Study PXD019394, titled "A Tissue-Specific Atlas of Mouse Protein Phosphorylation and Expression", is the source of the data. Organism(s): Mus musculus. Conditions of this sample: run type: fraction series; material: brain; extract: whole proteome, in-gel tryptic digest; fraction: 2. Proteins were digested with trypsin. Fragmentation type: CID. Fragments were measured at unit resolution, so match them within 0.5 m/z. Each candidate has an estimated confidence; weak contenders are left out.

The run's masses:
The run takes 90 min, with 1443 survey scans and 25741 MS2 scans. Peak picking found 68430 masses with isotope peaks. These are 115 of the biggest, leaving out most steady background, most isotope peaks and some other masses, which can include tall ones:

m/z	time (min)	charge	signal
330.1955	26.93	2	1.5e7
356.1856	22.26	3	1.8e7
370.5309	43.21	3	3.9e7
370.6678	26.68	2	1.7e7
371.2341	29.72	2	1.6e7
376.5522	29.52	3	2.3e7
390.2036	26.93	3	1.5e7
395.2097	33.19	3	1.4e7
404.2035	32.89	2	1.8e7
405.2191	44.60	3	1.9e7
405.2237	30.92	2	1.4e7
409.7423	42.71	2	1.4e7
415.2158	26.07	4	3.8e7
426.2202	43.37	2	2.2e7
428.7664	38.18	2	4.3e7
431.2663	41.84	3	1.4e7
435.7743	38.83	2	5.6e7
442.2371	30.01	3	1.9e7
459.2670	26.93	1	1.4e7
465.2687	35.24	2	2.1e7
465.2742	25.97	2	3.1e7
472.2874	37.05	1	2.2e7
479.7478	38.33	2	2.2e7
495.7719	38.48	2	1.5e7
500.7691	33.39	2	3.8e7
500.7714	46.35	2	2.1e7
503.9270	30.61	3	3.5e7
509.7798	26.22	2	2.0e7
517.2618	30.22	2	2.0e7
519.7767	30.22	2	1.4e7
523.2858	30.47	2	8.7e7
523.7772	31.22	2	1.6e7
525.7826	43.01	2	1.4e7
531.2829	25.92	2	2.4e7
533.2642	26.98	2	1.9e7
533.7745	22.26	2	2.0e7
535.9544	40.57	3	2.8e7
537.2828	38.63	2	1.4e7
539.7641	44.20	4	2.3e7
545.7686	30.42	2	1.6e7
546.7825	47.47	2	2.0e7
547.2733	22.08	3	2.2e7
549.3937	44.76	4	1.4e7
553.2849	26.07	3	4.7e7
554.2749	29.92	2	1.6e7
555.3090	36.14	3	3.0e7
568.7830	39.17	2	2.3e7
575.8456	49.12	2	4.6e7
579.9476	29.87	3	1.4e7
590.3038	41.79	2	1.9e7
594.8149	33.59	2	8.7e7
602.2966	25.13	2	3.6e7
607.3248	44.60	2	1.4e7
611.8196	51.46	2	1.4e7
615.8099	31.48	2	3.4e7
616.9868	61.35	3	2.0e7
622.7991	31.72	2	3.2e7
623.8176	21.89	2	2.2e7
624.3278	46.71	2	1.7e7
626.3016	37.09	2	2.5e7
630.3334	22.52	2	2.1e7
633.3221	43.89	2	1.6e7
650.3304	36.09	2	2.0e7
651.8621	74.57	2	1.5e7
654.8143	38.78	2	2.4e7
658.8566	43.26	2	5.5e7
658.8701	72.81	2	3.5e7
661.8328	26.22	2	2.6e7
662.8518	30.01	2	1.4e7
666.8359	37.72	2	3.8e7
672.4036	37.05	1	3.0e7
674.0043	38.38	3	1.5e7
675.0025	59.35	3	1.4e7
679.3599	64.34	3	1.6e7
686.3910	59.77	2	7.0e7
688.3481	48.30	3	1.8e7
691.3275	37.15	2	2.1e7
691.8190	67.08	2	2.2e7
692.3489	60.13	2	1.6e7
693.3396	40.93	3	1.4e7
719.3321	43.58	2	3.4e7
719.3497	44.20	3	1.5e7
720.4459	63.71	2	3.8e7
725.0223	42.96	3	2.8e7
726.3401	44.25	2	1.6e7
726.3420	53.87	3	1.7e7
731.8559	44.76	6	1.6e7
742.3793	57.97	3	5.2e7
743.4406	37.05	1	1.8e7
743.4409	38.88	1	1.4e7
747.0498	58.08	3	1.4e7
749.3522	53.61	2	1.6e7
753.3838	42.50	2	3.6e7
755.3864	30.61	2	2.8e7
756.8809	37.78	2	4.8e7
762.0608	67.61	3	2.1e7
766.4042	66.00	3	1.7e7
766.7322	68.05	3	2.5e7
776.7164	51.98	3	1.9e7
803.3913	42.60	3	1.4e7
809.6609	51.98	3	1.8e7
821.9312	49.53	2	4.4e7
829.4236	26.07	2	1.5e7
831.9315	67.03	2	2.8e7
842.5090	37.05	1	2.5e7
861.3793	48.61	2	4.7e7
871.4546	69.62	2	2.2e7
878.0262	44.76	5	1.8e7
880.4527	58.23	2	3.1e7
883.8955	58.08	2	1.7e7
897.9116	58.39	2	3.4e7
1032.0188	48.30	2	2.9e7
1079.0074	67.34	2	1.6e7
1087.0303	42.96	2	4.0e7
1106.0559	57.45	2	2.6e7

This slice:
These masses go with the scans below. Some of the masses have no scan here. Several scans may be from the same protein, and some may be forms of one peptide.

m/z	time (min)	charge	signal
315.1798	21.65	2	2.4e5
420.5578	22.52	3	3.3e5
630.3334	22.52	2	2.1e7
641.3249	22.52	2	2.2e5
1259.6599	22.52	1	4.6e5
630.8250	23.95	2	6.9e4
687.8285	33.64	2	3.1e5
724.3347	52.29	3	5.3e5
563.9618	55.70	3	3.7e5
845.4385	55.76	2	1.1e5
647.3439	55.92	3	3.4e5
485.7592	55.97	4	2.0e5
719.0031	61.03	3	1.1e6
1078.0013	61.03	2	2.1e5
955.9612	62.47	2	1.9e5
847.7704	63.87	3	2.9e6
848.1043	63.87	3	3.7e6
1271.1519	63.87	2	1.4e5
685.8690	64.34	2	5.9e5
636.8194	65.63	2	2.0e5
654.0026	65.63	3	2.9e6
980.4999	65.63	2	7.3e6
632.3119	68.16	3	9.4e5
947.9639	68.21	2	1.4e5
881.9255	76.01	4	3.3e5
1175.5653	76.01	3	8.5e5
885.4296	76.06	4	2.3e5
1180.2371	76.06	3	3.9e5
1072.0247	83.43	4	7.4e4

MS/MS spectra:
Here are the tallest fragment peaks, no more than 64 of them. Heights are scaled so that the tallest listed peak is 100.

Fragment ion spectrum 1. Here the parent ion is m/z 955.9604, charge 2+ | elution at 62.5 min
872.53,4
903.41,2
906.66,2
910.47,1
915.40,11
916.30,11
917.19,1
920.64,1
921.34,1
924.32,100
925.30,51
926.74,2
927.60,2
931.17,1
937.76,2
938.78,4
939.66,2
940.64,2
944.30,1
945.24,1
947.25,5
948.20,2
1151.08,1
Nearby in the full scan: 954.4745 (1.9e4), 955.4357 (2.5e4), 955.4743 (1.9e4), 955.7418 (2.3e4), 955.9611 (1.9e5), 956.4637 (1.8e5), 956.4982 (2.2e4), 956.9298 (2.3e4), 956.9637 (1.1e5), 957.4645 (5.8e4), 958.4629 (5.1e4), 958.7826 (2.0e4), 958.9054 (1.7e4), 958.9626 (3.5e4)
Sequence: RPLWFIC[+57.0215]SGM[+15.9949]GTQWR
Est. probability: 60%
Ions assigned: no assignments

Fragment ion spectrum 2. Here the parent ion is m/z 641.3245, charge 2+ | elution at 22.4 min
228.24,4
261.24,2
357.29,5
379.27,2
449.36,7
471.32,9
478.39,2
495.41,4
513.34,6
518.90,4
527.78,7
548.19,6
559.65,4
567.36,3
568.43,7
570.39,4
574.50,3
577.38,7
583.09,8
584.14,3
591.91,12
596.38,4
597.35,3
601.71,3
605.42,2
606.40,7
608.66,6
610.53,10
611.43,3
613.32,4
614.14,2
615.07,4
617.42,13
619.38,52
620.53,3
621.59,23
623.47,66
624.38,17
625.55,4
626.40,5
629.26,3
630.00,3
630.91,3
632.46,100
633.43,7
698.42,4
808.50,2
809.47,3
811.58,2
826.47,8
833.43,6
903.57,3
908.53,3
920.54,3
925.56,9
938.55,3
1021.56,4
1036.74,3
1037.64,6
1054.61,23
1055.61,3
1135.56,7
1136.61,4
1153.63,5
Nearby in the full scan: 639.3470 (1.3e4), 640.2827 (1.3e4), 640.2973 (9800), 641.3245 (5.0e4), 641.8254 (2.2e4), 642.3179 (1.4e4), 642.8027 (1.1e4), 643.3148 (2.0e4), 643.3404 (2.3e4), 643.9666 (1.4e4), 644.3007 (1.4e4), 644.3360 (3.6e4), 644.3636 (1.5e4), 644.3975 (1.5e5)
Sequence: unknown

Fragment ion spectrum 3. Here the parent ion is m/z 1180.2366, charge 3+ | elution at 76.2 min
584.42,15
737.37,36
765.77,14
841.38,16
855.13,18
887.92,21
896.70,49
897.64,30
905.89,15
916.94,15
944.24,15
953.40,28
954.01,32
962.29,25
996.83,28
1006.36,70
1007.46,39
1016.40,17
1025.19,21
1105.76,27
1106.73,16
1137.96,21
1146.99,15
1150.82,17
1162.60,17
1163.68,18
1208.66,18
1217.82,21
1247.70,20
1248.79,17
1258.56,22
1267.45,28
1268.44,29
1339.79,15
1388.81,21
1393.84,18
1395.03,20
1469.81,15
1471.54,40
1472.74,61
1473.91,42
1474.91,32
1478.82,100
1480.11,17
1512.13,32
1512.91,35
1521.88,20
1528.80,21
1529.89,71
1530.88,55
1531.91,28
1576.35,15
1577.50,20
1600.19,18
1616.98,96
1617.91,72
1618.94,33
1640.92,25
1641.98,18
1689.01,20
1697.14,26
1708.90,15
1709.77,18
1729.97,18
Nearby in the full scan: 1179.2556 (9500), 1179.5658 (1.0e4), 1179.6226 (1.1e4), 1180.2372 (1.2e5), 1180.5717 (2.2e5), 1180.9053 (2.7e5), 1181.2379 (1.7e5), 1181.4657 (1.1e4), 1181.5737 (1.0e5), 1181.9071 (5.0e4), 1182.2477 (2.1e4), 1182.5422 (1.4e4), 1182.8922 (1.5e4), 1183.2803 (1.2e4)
Sequence: C[+57.0215]PAGVVPAC[+57.0215]HNSED[+14.0157]TVTISGPQAAVNEFVEQLK
Est. probability: 50%
Runners-up: C[+57.0215]PAGVVPAC[+57.0215]HNSE[+14.0157]DTVTISGPQAAVNEFVEQLK [30%]
Ions assigned (best match):
584.42 b6
765.77 y14^2
855.13 b16^2
896.70 b17-18^2
905.89 b17^2
962.29 b18^2
1006.36 y8
1007.46 y8 13C
1016.40 y19^2
1025.19 b20-18^2
1105.76 y9
1106.73 y9 13C
1146.99 b22^2
1163.68 b11
1208.66 b24-18^2
1217.82 b24^2
1247.70 y11
1248.79 y11 13C
1267.45 b25^2
1388.81 b27^2
1472.74 y13
1473.91 y13 13C
1512.13 b29^2
1529.89 y14
1530.88 y14 13C
1576.35 b30^2
1577.50 y29^2
1616.98 y15
1617.91 y15 13C
1697.14 b32^2
1708.90 b16
1709.77 b16 13C
1729.97 y16

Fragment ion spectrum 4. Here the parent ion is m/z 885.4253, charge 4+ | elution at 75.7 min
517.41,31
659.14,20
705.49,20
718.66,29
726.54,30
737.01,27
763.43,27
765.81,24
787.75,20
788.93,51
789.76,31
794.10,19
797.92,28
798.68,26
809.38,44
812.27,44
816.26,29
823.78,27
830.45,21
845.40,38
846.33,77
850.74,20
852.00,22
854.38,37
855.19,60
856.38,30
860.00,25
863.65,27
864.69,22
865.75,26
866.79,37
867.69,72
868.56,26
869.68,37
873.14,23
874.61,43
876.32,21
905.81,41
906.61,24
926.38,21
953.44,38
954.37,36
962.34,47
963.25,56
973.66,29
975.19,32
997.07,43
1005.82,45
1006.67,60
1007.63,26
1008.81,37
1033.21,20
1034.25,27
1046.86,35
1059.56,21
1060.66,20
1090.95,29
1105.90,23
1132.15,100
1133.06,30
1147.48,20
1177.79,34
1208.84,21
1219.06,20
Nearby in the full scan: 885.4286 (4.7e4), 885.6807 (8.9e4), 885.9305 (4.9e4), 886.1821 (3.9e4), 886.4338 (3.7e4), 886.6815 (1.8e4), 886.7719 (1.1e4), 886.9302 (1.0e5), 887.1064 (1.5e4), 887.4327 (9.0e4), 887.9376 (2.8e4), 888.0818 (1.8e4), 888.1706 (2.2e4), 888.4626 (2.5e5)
Sequence: unknown

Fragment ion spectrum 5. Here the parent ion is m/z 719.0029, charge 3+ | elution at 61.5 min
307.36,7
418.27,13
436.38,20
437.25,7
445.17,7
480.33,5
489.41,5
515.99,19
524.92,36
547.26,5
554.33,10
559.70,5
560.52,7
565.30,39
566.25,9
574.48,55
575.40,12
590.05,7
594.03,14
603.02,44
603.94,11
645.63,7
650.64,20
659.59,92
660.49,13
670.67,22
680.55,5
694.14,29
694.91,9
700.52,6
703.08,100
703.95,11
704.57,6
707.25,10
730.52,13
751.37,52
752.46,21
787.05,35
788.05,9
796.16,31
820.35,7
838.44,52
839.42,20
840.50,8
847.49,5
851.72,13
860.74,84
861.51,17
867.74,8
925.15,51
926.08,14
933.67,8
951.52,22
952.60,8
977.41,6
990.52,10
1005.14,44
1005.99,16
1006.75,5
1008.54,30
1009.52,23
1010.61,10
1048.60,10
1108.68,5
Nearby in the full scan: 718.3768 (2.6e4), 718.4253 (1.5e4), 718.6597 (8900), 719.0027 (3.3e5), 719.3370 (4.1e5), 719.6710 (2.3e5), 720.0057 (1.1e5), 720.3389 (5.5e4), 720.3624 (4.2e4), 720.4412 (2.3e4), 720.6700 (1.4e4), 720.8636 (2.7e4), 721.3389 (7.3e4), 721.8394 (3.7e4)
Sequence: DAHLPPGSMAAVGLSWEEC[+57.0215]K
Est. probability: 99%
Ions assigned:
418.27 y3-18
436.38 y3
480.33 b10-18^2
489.41 b10^2
515.99 b11-18^2
524.92 b11^2
547.26 y4-18
554.33 y9^2
565.30 y4
566.25 y4 13C
574.48 b12^2
590.05 y10^2
594.03 b13-18^2
603.02 b13^2
650.64 b14-18^2
659.59 b14^2
694.14 b15-18^2
703.08 b15^2
751.37 y5
752.46 y5 13C
787.05 b16-18^2
796.16 b16^2
820.35 y6-18
838.44 y6
839.42 y6 13C
851.72 b17-18^2 or y16-17^2
860.74 b17^2
925.15 b18^2
951.52 y7
952.60 y7 13C
977.41 b10
990.52 y8-18
1005.14 b19^2
1008.54 y8
1009.52 y8 13C
1048.60 b11

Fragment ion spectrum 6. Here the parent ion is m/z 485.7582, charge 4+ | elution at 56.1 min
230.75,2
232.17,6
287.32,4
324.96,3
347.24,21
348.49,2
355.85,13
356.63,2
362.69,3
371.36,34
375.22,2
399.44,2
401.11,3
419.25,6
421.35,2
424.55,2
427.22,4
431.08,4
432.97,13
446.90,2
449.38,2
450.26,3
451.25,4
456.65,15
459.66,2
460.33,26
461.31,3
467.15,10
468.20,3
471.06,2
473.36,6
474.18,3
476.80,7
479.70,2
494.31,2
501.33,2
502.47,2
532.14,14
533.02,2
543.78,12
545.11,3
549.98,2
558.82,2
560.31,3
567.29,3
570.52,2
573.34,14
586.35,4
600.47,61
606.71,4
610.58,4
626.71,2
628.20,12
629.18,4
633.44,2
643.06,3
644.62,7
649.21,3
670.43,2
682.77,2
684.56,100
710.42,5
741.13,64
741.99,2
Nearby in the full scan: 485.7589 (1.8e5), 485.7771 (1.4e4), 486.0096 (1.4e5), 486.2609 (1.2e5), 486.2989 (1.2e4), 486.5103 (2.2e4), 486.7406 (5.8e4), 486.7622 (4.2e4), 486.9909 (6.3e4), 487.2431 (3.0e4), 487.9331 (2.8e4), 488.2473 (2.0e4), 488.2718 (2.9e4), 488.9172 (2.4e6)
Sequence: LHFHNPNPEIPALLDGR
Est. probability: 99%
Ions assigned:
232.17 y2
347.24 y3
371.36 y7^2
432.97 b11^3
456.65 b12^3
460.33 y4
461.31 y4 13C
532.14 b14^3 or y10-18^2
543.78 b9^2
573.34 y5
600.47 b10^2
684.56 b12^2
741.13 b13^2

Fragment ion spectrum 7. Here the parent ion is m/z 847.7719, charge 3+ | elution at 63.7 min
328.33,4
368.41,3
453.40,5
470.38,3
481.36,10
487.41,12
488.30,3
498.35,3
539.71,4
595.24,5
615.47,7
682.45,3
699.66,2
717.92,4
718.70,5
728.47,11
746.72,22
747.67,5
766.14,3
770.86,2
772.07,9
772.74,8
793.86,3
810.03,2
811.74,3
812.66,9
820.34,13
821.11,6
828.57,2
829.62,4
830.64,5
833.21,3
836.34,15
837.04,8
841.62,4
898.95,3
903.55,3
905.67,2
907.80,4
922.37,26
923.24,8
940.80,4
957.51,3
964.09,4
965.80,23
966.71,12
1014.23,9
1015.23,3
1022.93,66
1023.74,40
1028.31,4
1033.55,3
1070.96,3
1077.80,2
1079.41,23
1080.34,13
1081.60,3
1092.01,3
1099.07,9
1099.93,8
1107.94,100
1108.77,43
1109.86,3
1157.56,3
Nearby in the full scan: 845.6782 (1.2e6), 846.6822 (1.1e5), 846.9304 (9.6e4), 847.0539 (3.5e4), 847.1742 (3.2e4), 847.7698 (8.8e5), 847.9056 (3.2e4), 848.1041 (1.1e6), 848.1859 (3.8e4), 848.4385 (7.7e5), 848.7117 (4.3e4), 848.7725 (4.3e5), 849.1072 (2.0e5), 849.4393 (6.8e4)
Sequence: GGNVGINSFGFGGSNVHVILQPNTR
Est. probability: 99%
Ions assigned:
328.33 b4
481.36 b6-17
487.41 y4
488.30 y4 13C
498.35 b6
615.47 y5
699.66 b8
728.47 y6
746.72 y14^2
772.07 y22^3
820.34 y15^2
828.57 b9-18
841.62 y7
903.55 b10
907.80 b19^2
922.37 y17^2
940.80 y8
964.09 b20^2
965.80 y18^2
1022.93 y19^2
1028.31 b21^2
1033.55 b11-17
1077.80 y9
1079.41 y20^2
1107.94 y21^2

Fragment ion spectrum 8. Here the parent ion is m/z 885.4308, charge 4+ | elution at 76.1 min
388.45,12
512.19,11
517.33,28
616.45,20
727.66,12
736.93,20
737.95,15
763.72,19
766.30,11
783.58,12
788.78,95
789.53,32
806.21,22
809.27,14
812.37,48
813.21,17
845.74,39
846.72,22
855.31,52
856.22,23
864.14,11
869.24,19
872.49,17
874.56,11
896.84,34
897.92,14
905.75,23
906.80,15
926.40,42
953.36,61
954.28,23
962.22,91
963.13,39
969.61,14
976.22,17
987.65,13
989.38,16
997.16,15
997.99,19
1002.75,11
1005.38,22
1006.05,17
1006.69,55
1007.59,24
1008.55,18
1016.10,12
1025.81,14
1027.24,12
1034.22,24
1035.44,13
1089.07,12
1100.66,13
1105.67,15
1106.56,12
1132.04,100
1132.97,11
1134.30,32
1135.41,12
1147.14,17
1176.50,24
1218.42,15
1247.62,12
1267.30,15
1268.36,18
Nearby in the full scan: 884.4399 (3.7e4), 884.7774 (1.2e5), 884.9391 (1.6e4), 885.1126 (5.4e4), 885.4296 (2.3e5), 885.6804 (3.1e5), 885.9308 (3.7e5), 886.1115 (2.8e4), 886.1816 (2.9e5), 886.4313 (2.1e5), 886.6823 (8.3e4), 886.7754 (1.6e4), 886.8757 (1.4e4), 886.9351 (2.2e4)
Sequence: C[+57.0215]PAGVVPAC[+71.0371]HNSEDTVTISGPQAAVNEFVEQLK
Est. probability: 55%
Ions assigned:
388.45 y3
517.33 y4
616.45 y5
736.93 y13^2
855.31 b16^2
874.56 y7-18
905.75 b17^2
926.40 b9
962.22 b18^2
1005.38 b19^2
1006.69 y8
1007.59 y8 13C
1016.10 y19^2
1034.22 b20^2
1105.67 y9
1106.56 y9 13C
1176.50 y10
1247.62 y11
1267.30 b25^2

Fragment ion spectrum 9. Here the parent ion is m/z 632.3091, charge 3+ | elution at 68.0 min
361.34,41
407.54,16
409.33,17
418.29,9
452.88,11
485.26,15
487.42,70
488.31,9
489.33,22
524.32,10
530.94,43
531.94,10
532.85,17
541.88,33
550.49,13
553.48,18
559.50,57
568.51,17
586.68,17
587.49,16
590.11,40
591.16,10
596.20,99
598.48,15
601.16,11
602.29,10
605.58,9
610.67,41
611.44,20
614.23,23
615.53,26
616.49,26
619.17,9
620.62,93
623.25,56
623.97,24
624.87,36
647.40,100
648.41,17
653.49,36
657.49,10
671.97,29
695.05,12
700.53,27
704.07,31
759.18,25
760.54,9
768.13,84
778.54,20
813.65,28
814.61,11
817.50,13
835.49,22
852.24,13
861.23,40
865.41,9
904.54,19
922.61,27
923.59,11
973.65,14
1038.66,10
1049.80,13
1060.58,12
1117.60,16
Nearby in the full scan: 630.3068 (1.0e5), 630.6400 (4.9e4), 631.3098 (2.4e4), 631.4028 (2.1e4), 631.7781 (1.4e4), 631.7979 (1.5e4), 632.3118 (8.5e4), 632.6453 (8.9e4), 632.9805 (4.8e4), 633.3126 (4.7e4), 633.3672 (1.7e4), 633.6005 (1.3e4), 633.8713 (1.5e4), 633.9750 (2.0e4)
Sequence: RPLWFIC[+57.0215]SGMGTQWR
Est. probability: 99%
Ions assigned:
361.34 y2
407.54 b6^2
418.29 y7^2
487.42 b7^2
489.33 y3
530.94 b8^2
541.88 y9^2
553.48 b4
559.50 b9^2
598.48 y10^2
624.87 b10^2
647.40 y5
648.41 y5 13C
653.49 b11^2
671.97 y11^2
700.53 b5
704.07 b12^2
768.13 b13^2
778.54 y6
813.65 b6
814.61 b6 13C
835.49 y7
861.23 b14^2
922.61 y8
923.59 y8 13C
973.65 b7
1060.58 b8
1117.60 b9

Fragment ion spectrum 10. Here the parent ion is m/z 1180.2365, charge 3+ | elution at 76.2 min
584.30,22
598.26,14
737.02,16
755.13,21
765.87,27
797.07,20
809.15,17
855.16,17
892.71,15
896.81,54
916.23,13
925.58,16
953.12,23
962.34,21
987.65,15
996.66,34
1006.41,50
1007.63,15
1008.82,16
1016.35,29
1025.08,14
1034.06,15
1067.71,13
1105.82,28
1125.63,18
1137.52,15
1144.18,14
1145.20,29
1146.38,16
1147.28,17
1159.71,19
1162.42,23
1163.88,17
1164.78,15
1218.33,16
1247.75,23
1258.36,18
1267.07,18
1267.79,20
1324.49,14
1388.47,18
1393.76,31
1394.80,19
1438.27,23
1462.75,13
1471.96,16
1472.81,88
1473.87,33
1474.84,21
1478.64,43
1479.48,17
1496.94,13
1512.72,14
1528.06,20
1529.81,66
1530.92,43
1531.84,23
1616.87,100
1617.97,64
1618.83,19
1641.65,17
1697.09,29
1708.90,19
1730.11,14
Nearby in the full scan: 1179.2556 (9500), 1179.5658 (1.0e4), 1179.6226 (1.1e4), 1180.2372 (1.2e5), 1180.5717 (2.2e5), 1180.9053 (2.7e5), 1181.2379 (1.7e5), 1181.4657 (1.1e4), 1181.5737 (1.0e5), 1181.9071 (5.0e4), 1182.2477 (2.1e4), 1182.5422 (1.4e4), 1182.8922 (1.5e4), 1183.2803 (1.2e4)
Sequence: C[+57.0215]PAGVVPAC[+57.0215]HNSED[+14.0157]TVTISGPQAAVNEFVEQLK
Est. probability: 50%
Runners-up: C[+57.0215]PAGVVPAC[+57.0215]HNSE[+14.0157]DTVTISGPQAAVNEFVEQLK [35%]
Ions assigned (best match):
584.30 b6
737.02 y13^2
755.13 b14^2
809.15 y15^2
855.16 b16^2
916.23 y17^2
953.12 b18-18^2
996.66 b19-18^2
1006.41 y8
1016.35 y19^2
1025.08 b20-18^2
1034.06 b20^2
1137.52 b22-18^2
1145.20 y21^2
1247.75 y11
1258.36 b25-18^2
1267.07 b25^2
1324.49 b26^2
1472.81 y13
1473.87 y13 13C
1478.64 y27^2
1528.06 y28^2
1529.81 y14
1530.92 y14 13C
1616.87 y15
1617.97 y15 13C
1641.65 y31^2
1697.09 b32^2
1708.90 b16

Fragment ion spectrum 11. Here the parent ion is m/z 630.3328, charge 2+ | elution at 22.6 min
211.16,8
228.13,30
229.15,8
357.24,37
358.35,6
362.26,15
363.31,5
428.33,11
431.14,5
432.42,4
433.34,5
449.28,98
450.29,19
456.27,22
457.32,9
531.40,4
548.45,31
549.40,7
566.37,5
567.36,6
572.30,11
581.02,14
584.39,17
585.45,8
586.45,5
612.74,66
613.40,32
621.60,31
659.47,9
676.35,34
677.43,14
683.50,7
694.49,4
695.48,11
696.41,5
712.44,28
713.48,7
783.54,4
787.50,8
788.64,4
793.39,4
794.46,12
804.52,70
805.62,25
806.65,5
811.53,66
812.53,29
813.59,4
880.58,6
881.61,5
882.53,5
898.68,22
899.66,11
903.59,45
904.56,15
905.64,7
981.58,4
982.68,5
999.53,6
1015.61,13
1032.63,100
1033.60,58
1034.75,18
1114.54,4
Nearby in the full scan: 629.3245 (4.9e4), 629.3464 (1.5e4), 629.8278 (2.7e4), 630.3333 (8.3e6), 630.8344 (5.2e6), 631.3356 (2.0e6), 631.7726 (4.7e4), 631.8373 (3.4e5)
Sequence: VQEVQQVSTNK
Est. probability: 99%
Ions assigned:
211.16 b2-17
228.13 b2
357.24 b3
358.35 b3 13C
362.26 y3
363.31 y3 13C
428.33 a4
449.28 y4
450.29 y4 13C
456.27 b4
457.32 b4 13C
531.40 y5-17
548.45 y5
549.40 y5 13C
566.37 b5-18
567.36 b5-17
581.02 y10^2
584.39 b5
585.45 b5 13C
621.60 precursor-18^2
659.47 y6-17
676.35 y6
677.43 y6 13C
694.49 b6-18
695.48 b6-17
696.41 b6-17 13C
712.44 b6
713.48 b6 13C
783.54 a7
787.50 y7-17
788.64 y7-17 13C
794.46 b7-17
804.52 y7
805.62 y7 13C
811.53 b7
812.53 b7 13C
880.58 b8-18
898.68 b8
899.66 b8 13C
903.59 y8
904.56 y8 13C
981.58 b9-18
982.68 b9-17
999.53 b9
1015.61 y9-17
1032.63 y9
1033.60 y9 13C

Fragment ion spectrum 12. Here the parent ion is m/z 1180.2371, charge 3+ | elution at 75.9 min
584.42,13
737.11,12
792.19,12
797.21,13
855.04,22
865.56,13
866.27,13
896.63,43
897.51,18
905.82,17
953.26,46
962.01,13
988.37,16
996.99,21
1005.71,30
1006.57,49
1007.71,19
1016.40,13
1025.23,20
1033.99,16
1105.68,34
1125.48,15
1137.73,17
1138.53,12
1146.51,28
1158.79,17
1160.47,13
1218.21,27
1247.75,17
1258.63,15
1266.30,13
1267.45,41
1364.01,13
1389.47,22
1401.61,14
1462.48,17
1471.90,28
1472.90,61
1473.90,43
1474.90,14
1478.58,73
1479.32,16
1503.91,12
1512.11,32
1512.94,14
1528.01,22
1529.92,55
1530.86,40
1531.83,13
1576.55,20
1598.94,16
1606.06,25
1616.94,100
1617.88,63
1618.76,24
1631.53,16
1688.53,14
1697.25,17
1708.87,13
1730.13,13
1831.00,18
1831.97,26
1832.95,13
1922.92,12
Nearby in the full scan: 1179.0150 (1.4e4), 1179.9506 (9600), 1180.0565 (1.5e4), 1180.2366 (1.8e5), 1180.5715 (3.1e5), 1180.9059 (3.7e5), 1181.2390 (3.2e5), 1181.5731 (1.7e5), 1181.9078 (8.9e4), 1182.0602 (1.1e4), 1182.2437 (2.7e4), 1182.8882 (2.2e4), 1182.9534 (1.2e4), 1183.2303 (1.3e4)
Sequence: C[+57.0215]PAGVVPAC[+71.0371]HNSEDTVTISGPQAAVNEFVEQLK
Est. probability: 65%
Ions assigned:
584.42 b6
737.11 y13^2
855.04 b16^2
865.56 y16^2
896.63 b17-18^2
905.82 b17^2
962.01 b18^2
1005.71 b19^2
1006.57 y8
1007.71 y8 13C
1016.40 y19^2
1025.23 b20-18^2
1033.99 b20^2
1105.68 y9
1137.73 b22-18^2
1146.51 b22^2
1158.79 y10-18
1247.75 y11
1267.45 b25^2
1462.48 b28^2
1472.90 y13
1473.90 y13 13C
1478.58 y27^2
1512.11 b29^2
1528.01 y28^2
1529.92 y14
1530.86 y14 13C
1576.55 b30^2
1598.94 y15-18
1606.06 y30^2
1616.94 y15
1617.88 y15 13C
1631.53 b31-18^2
1697.25 b32^2
1708.87 b16
1730.13 y16
1831.00 y17
1922.92 b18

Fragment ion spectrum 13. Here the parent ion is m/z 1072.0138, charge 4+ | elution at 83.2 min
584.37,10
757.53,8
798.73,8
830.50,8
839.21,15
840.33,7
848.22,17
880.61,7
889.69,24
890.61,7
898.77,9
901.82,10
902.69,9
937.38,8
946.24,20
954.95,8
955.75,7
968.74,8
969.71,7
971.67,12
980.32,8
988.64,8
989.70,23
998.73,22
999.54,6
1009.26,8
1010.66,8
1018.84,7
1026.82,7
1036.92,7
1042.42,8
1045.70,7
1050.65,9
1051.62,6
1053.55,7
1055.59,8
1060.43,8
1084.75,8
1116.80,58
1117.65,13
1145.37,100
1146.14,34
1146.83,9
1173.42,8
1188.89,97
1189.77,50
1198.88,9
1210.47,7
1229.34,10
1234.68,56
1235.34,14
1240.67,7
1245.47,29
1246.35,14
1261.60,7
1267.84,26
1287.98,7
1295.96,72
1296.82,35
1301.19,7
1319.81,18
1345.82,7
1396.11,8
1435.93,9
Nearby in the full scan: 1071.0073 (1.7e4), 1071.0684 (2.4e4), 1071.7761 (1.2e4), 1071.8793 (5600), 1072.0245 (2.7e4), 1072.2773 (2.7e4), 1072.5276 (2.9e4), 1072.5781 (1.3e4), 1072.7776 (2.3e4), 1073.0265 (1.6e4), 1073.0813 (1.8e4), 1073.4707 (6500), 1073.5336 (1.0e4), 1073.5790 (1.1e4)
Sequence: C[+57.0215]PAGVVPAC[+57.0215]HNSEDTVTISGPQAAVN[+0.9840]EFVEQLKQEGVFAK
Est. probability: 25%
Runners-up: C[+57.0215]PAGVVPAC[+57.0215]HNSEDTVTISGPQAAVNEFVEQLKQ[+0.9840]EGVFAK [15%]; C[+57.0215]PAGVVPAC[+57.0215]HNSEDTVTISGPQAAVNEFVEQ[+0.9840]LKQEGVFAK [10%]; C[+57.0215]PAGVVPAC[+57.0215]HN[+0.9840]SEDTVTISGPQAAVNEFVEQLKQEGVFAK [10%]
Ions assigned (best match):
584.37 b6
798.73 b15^2
848.22 b16^2
898.77 b17^2
954.95 b18^2
998.73 b19^2
1116.80 y20^2
1145.37 y21^2 or b11-18
1188.89 y22^2
1210.47 b24^2
1234.68 y34^3
1245.47 y23^2
1267.84 y35^3
1295.96 y24^2
1319.81 y37^3
1345.82 y25^2
1396.11 y26^2

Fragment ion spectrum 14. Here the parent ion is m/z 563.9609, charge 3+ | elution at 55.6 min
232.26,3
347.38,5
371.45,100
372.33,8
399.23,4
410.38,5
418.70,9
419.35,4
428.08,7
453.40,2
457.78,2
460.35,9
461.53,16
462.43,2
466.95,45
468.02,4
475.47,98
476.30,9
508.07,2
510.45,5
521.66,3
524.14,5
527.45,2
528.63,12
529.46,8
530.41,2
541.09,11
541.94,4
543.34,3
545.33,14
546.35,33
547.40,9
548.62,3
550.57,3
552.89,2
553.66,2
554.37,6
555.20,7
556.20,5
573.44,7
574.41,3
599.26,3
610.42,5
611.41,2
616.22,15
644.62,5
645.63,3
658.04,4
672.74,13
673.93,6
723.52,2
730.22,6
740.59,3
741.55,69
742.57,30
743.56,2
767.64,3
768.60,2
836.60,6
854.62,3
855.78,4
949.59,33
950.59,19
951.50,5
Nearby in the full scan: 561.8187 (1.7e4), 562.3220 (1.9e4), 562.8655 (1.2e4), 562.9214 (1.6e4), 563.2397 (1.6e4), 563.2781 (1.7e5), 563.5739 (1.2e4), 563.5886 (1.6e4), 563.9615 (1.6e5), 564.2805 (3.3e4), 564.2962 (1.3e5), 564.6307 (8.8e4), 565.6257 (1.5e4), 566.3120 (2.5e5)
Relative to scan 6, the neutral mass is about 250.14 Da lighter. Shared peaks include that scan's y2, y3, y4, y5 and y7^2. Shifted by that mass, divided by the ion's charge: scan 6's b9^2 to 418.70 (b7^2 here), b10^2 to 475.47 (b8^2 here), b13^2 to 616.22 (b11^2 here).
Sequence: FHNPNPEIPALLDGR
Est. probability: 99%
Ions assigned:
232.26 y2
347.38 y3
371.45 y7^2
399.23 b3
418.70 b7^2
460.35 y4
475.47 b8^2
541.09 y10^2
573.44 y5
574.41 y5 13C
610.42 b5
611.41 b5 13C
616.22 b11^2
644.62 y6
672.74 b12^2
723.52 y7-18
741.55 y7
742.57 y7 13C
854.62 y8
949.59 b8
950.59 b8 13C

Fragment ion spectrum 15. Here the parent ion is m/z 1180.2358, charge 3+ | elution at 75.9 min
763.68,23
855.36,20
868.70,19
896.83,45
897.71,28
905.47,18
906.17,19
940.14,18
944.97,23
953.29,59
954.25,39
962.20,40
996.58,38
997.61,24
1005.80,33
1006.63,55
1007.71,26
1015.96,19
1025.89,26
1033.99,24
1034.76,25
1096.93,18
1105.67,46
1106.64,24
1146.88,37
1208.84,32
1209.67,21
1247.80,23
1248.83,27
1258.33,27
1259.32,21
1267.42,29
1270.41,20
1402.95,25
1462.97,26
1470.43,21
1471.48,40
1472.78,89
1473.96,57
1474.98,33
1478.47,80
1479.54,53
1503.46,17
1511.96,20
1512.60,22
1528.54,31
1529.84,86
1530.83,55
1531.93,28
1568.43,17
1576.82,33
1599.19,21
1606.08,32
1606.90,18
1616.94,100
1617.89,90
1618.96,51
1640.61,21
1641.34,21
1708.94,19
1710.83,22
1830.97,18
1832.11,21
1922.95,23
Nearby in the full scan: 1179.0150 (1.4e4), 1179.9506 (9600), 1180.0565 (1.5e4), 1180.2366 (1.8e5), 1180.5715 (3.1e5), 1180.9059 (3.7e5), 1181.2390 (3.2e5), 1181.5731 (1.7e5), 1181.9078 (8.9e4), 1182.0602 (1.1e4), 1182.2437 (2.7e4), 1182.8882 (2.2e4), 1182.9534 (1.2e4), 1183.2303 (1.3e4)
Sequence: C[+57.0215]PAGVVPAC[+71.0371]HNSEDTVTISGPQAAVNEFVEQLK
Est. probability: 50%
Ions assigned:
855.36 b16^2
905.47 b17^2
962.20 b18^2
996.58 b19-18^2
1005.80 b19^2
1006.63 y8
1007.71 y8 13C
1015.96 y19^2
1033.99 b20^2
1105.67 y9
1106.64 y9 13C
1146.88 b22^2
1208.84 b24-18^2
1247.80 y11
1258.33 b25-18^2
1267.42 b25^2
1472.78 y13
1473.96 y13 13C
1478.47 y27^2
1511.96 b29^2
1529.84 y14
1530.83 y14 13C
1606.08 y30^2
1616.94 y15
1617.89 y15 13C
1640.61 b31^2
1641.34 y31^2
1708.94 b16
1830.97 y17
1832.11 y17 13C
1922.95 b18

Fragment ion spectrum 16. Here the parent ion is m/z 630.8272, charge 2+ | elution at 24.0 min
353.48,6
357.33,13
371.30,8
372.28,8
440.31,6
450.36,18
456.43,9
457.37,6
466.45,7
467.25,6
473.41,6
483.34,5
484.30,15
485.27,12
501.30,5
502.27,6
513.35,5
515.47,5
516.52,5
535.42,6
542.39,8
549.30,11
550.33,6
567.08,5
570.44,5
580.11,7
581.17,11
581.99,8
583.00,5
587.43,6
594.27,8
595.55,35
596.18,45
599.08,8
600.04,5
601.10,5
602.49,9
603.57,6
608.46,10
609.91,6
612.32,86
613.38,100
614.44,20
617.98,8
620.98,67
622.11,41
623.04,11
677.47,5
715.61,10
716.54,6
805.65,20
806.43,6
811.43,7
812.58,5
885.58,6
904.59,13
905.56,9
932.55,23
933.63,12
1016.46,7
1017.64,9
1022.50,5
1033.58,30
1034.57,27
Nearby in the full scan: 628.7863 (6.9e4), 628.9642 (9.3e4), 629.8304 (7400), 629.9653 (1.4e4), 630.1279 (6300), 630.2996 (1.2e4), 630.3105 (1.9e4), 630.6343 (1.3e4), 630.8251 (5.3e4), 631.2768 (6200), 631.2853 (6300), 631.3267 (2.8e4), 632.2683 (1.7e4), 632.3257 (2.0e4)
Against scan 11, the neutral mass is about 0.99 Da heavier. Shared peaks include that scan's b3, b4 and b7.
Sequence: VQEVQQVSTN[+0.9840]K
Est. probability: 95%
Ions assigned:
357.33 b3
450.36 y4
456.43 b4
549.30 y5
677.47 y6
805.65 y7
811.43 b7
904.59 y8
905.56 y8 13C
1033.58 y9

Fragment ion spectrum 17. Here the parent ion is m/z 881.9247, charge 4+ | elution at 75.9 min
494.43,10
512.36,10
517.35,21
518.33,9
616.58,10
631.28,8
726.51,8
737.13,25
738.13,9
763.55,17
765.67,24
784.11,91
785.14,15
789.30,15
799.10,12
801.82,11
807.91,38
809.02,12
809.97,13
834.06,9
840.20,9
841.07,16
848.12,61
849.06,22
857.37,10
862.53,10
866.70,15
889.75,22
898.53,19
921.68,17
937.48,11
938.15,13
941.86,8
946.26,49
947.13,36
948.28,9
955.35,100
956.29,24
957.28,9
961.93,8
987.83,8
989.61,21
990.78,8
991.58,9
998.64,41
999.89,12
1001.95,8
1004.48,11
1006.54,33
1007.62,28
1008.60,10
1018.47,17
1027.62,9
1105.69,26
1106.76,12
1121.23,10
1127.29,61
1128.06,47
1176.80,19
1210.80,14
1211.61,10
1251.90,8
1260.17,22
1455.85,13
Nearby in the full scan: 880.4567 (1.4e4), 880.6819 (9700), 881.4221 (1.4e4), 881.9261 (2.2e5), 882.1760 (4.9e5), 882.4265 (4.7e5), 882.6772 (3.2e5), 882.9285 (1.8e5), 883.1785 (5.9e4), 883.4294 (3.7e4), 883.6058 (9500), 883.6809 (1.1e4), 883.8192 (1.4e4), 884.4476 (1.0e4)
Sequence: C[+57.0215]PAGVVPAC[+57.0215]HNSEDTVTISGPQAAVNEFVEQLK
Est. probability: 90%
Ions assigned:
517.35 y4
518.33 y4 13C
616.58 y5
737.13 y13^2
763.55 y6
765.67 y14^2
848.12 b16^2
898.53 b17^2
946.26 b18-18^2
955.35 b18^2
989.61 y8-17 or b19-18^2
998.64 b19^2
1006.54 y8
1105.69 y9
1106.76 y9 13C
1176.80 y10
1210.80 b24^2
1260.17 b25^2

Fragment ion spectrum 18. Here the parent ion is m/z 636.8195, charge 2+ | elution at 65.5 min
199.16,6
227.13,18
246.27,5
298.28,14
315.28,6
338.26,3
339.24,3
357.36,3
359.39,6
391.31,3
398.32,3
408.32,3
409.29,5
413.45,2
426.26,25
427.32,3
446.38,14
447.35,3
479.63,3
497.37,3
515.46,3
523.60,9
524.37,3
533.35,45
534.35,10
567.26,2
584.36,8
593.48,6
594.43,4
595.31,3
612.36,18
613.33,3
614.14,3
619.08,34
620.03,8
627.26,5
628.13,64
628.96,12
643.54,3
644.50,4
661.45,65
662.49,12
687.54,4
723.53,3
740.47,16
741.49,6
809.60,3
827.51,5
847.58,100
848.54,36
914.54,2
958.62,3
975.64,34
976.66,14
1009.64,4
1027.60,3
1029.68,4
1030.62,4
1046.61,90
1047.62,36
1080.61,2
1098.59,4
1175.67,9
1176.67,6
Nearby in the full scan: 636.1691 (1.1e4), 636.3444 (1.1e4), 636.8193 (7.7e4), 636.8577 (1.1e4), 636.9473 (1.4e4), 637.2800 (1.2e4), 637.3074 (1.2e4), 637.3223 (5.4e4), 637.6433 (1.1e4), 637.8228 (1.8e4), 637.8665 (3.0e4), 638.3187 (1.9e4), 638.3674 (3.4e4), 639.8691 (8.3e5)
Sequence: PEAQWQSSLAR
Est. probability: 99%
Ions assigned:
199.16 a2
227.13 b2
246.27 y2
298.28 b3
359.39 y3
398.32 a4
408.32 b4-18
409.29 b4-17
426.26 b4
427.32 b4 13C
446.38 y4
447.35 y4 13C
533.35 y5
534.35 y5 13C
584.36 a5
612.36 b5
613.33 b5 13C
628.13 precursor-18^2
644.50 y6-17
661.45 y6
662.49 y6 13C
740.47 b6
741.49 b6 13C
827.51 b7
847.58 y7
848.54 y7 13C
914.54 b8
958.62 y8-17
975.64 y8
976.66 y8 13C
1009.64 b9-18
1027.60 b9
1029.68 y9-17
1046.61 y9
1047.62 y9 13C
1080.61 b10-18
1098.59 b10
1175.67 y10
1176.67 y10 13C

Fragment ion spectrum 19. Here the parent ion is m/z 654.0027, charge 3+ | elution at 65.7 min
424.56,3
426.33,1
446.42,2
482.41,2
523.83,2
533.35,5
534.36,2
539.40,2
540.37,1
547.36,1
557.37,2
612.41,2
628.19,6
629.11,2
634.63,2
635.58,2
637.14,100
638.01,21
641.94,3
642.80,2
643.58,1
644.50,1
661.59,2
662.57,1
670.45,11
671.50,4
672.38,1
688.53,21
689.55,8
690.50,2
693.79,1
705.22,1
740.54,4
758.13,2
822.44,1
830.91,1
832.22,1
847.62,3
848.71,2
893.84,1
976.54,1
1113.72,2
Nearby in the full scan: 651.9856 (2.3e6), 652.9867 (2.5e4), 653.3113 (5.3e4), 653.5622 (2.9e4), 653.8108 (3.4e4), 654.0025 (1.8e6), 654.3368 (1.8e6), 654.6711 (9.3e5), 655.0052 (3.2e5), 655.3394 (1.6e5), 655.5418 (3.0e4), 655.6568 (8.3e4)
Relative to scan 18, the neutral mass is about 687.36 Da heavier. The two peak together, so the shorter may have broken off the longer in the ion source. Recurring here: scan 18's y4, y5 and y7. Moved by the same mass: scan 18's b4 to 1113.72 (b10 here).
Sequence: WLSTSIPEAQWQSSLAR
Est. probability: 99%
Ions assigned:
424.56 y7^2
446.42 y4
533.35 y5
534.36 y5 13C
637.14 y11^2
670.45 b6-18
671.50 b6-18 13C
688.53 b6
689.55 b6 13C
758.13 b13^2
847.62 y7
848.71 y7 13C
1113.72 b10

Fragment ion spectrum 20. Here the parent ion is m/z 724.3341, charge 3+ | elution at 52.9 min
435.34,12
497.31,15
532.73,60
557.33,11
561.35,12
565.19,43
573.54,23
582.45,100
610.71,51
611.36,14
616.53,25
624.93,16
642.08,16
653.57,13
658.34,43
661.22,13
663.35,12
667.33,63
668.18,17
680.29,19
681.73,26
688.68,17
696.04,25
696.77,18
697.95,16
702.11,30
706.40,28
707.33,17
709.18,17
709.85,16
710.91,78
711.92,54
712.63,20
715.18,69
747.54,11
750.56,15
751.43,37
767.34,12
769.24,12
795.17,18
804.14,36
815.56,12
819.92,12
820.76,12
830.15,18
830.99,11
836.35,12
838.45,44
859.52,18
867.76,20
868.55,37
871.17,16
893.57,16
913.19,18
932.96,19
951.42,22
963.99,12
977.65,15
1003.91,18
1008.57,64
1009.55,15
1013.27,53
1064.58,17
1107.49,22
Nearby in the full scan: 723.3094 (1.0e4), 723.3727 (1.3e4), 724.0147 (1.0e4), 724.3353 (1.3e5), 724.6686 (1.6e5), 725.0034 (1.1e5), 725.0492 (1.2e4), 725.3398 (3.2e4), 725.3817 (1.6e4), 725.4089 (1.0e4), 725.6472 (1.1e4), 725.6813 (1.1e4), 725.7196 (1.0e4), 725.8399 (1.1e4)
Relative to scan 5, this peptide measures about 15.99 Da heavier. Recurring here: that scan's y4, y5, y6, y7 and y8. Shifted by that mass, divided by the ion's charge: that scan's b10^2 to 497.31, b11 to 1064.58, b11^2 to 532.73, b12^2 to 582.45, b13^2 to 610.71.
Sequence: DAHLPPGSM[+15.9949]AAVGLSWEEC[+57.0215]K
Est. probability: 98%
Ions assigned:
497.31 b10^2
532.73 b11^2
565.19 y4
582.45 b12^2
610.71 b13^2
667.33 b14^2
710.91 b15^2
751.43 y5
804.14 b16^2
838.45 y6
932.96 b18^2
951.42 y7
1008.57 y8
1009.55 y8 13C
1013.27 b19^2
1064.58 b11
1107.49 y9

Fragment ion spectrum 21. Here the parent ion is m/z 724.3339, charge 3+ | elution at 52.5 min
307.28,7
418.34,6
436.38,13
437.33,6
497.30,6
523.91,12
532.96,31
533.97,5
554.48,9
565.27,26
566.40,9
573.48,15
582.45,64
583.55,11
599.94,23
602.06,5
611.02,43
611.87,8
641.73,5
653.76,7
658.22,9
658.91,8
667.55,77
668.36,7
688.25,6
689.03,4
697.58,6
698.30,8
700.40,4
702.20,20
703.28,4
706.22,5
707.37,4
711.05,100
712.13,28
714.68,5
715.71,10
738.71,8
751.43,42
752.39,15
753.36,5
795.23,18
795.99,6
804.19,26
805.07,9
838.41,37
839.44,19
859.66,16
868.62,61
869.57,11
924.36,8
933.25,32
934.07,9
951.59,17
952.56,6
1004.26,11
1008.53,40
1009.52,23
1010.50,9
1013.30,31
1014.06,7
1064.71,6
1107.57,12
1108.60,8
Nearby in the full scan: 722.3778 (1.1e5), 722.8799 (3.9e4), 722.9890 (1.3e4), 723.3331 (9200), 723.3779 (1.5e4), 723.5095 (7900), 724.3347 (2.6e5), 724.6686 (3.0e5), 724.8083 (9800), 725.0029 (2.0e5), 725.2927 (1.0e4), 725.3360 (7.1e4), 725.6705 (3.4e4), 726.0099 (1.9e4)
The same precursor as scan 20 and at about the same time. Shared peaks include that scan's b18^2, b19^2, y4, y5, y6, y7, y8 and y9.
Sequence: DAHLPPGSM[+15.9949]AAVGLSWEEC[+57.0215]K
Est. probability: 99%
Ions assigned:
307.28 y2
418.34 y3-18
436.38 y3
437.33 b4
497.30 b10^2
523.91 b11-18^2
532.96 b11^2
554.48 y9^2
565.27 y4
566.40 y4 13C
573.48 b12-18^2
582.45 b12^2
602.06 b13-18^2
611.02 b13^2
667.55 b14^2
711.05 b15^2
751.43 y5
752.39 y5 13C
804.19 b16^2
838.41 y6
839.44 y6 13C
859.66 b17-18^2 or y16-17^2
868.62 b17^2
933.25 b18^2
951.59 y7
952.56 y7 13C
1004.26 b19-18^2
1008.53 y8
1009.52 y8 13C
1013.30 b19^2
1064.71 b11
1107.57 y9
1108.60 y9 13C

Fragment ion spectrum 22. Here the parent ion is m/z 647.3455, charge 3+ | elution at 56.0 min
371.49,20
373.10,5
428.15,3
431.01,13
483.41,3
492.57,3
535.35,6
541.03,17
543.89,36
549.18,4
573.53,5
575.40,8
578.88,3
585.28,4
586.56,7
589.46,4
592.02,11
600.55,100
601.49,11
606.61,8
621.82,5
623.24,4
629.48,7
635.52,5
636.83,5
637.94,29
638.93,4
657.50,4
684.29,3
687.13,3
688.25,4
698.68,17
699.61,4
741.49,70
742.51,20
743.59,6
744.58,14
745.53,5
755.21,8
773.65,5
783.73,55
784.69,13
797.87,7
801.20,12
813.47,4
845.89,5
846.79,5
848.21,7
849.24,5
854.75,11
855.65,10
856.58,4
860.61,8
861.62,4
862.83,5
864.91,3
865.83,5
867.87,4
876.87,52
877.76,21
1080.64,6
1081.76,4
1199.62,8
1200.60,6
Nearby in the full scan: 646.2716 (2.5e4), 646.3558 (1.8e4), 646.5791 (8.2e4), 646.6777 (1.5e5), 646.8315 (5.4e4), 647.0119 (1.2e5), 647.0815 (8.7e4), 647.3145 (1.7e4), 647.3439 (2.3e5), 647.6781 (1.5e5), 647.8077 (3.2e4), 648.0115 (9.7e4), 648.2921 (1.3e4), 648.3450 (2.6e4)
The same neutral mass as scan 6, at another charge and at about the same time. The peaks in common include scan 6's b9^2, b10^2, y5 and y7^2.
Sequence: LHFHNPNPEIPALLDGR
Est. probability: 99%
Ions assigned:
371.49 y7^2
431.01 b7^2
492.57 y9^2
535.35 b4
541.03 y10^2
543.89 b9^2
573.53 y5
600.55 b10^2
741.49 y7
742.51 y7 13C
854.75 y8
860.61 b7
861.62 b7 13C
1080.64 y10
1081.76 y10 13C
1199.62 b10
1200.60 b10 13C

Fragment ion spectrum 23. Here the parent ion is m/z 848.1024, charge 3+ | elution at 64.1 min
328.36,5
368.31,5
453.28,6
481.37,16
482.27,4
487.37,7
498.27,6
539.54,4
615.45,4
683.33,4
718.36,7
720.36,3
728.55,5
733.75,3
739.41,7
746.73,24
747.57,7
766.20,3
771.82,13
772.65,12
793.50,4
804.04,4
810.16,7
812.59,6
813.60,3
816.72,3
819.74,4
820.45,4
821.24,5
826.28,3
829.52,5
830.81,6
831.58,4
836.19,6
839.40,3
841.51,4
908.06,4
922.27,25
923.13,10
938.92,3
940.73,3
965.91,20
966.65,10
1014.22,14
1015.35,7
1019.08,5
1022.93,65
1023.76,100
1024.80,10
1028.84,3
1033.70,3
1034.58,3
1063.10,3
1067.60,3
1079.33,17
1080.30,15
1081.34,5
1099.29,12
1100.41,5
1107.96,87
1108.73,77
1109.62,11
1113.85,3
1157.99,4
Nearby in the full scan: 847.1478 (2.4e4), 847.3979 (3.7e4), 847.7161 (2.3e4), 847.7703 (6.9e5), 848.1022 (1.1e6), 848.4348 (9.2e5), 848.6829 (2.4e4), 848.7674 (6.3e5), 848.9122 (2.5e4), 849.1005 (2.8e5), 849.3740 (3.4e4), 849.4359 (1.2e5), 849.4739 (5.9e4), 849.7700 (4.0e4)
Sequence: GGNVGIN[+0.9840]SFGFGGSNVHVILQPNTR
Est. probability: 45%
Runners-up: GGNVGINSFGFGGSN[+0.9840]VHVILQPNTR [30%]
Ions assigned (best match):
328.36 b4
481.37 b6-17
482.27 b6-17 13C
487.37 y4
615.45 y5
728.55 y6
746.73 y14^2
841.51 y7
908.06 b19^2
922.27 y17^2
940.73 y8
965.91 y18^2
1014.22 y19-18^2
1022.93 y19^2
1028.84 b21^2
1099.29 y21-18^2
1107.96 y21^2

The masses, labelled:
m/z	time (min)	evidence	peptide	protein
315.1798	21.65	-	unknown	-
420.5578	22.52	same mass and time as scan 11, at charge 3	VQEVQQVSTNK	Fasn
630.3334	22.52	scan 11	VQEVQQVSTNK	Fasn
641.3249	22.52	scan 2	unknown	-
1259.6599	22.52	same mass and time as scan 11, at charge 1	VQEVQQVSTNK	Fasn
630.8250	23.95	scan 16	VQEVQQVSTN[+0.9840]K	Fasn
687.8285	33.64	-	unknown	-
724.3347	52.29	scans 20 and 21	DAHLPPGSM[+15.9949]AAVGLSWEEC[+57.0215]K	Fasn
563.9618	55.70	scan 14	FHNPNPEIPALLDGR	Fasn
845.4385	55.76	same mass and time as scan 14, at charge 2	FHNPNPEIPALLDGR	Fasn
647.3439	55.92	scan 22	LHFHNPNPEIPALLDGR	Fasn
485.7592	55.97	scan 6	LHFHNPNPEIPALLDGR	Fasn
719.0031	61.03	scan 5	DAHLPPGSMAAVGLSWEEC[+57.0215]K	Fasn
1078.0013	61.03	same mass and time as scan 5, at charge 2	DAHLPPGSMAAVGLSWEEC[+57.0215]K	Fasn
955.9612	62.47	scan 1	RPLWFIC[+57.0215]SGM[+15.9949]GTQWR (uncertain)	Fasn, if the peptide is right
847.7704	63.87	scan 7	GGNVGINSFGFGGSNVHVILQPNTR	Fasn
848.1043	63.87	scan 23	GGNVGIN[+0.9840]SFGFGGSNVHVILQPNTR (only a guess)	Fasn, if the peptide is right
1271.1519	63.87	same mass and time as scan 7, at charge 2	GGNVGINSFGFGGSNVHVILQPNTR	Fasn
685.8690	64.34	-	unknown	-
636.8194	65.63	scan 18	PEAQWQSSLAR	Fasn
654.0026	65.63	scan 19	WLSTSIPEAQWQSSLAR	Fasn
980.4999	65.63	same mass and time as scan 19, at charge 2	WLSTSIPEAQWQSSLAR	Fasn
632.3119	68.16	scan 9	RPLWFIC[+57.0215]SGMGTQWR	Fasn
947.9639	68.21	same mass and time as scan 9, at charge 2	RPLWFIC[+57.0215]SGMGTQWR	Fasn
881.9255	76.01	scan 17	C[+57.0215]PAGVVPAC[+57.0215]HNSEDTVTISGPQAAVNEFVEQLK	Fasn
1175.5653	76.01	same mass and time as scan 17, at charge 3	C[+57.0215]PAGVVPAC[+57.0215]HNSEDTVTISGPQAAVNEFVEQLK	Fasn
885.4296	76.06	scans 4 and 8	C[+57.0215]PAGVVPAC[+71.0371]HNSEDTVTISGPQAAVNEFVEQLK (uncertain)	Fasn, if the peptide is right
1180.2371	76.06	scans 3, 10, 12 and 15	C[+57.0215]PAGVVPAC[+71.0371]HNSEDTVTISGPQAAVNEFVEQLK (uncertain)	Fasn, if the peptide is right
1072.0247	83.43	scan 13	C[+57.0215]PAGVVPAC[+57.0215]HNSEDTVTISGPQAAVN[+0.9840]EFVEQLKQEGVFAK (only a guess)	Fasn, if the peptide is right

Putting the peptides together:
- Scans 5, 6, 7, 9, 10, 11, 14, 16, 17, 18, 19, 20, 21 and 22: 9 peptides of Fatty acid synthase (Fasn, P19096). These scans cover residues 357-373, 385-409, 479-504, 612-631, 634-666 and 712-728 of its 2504 residues. Scans 1, 3, 8, 12, 13, 15 and 23 may belong here too.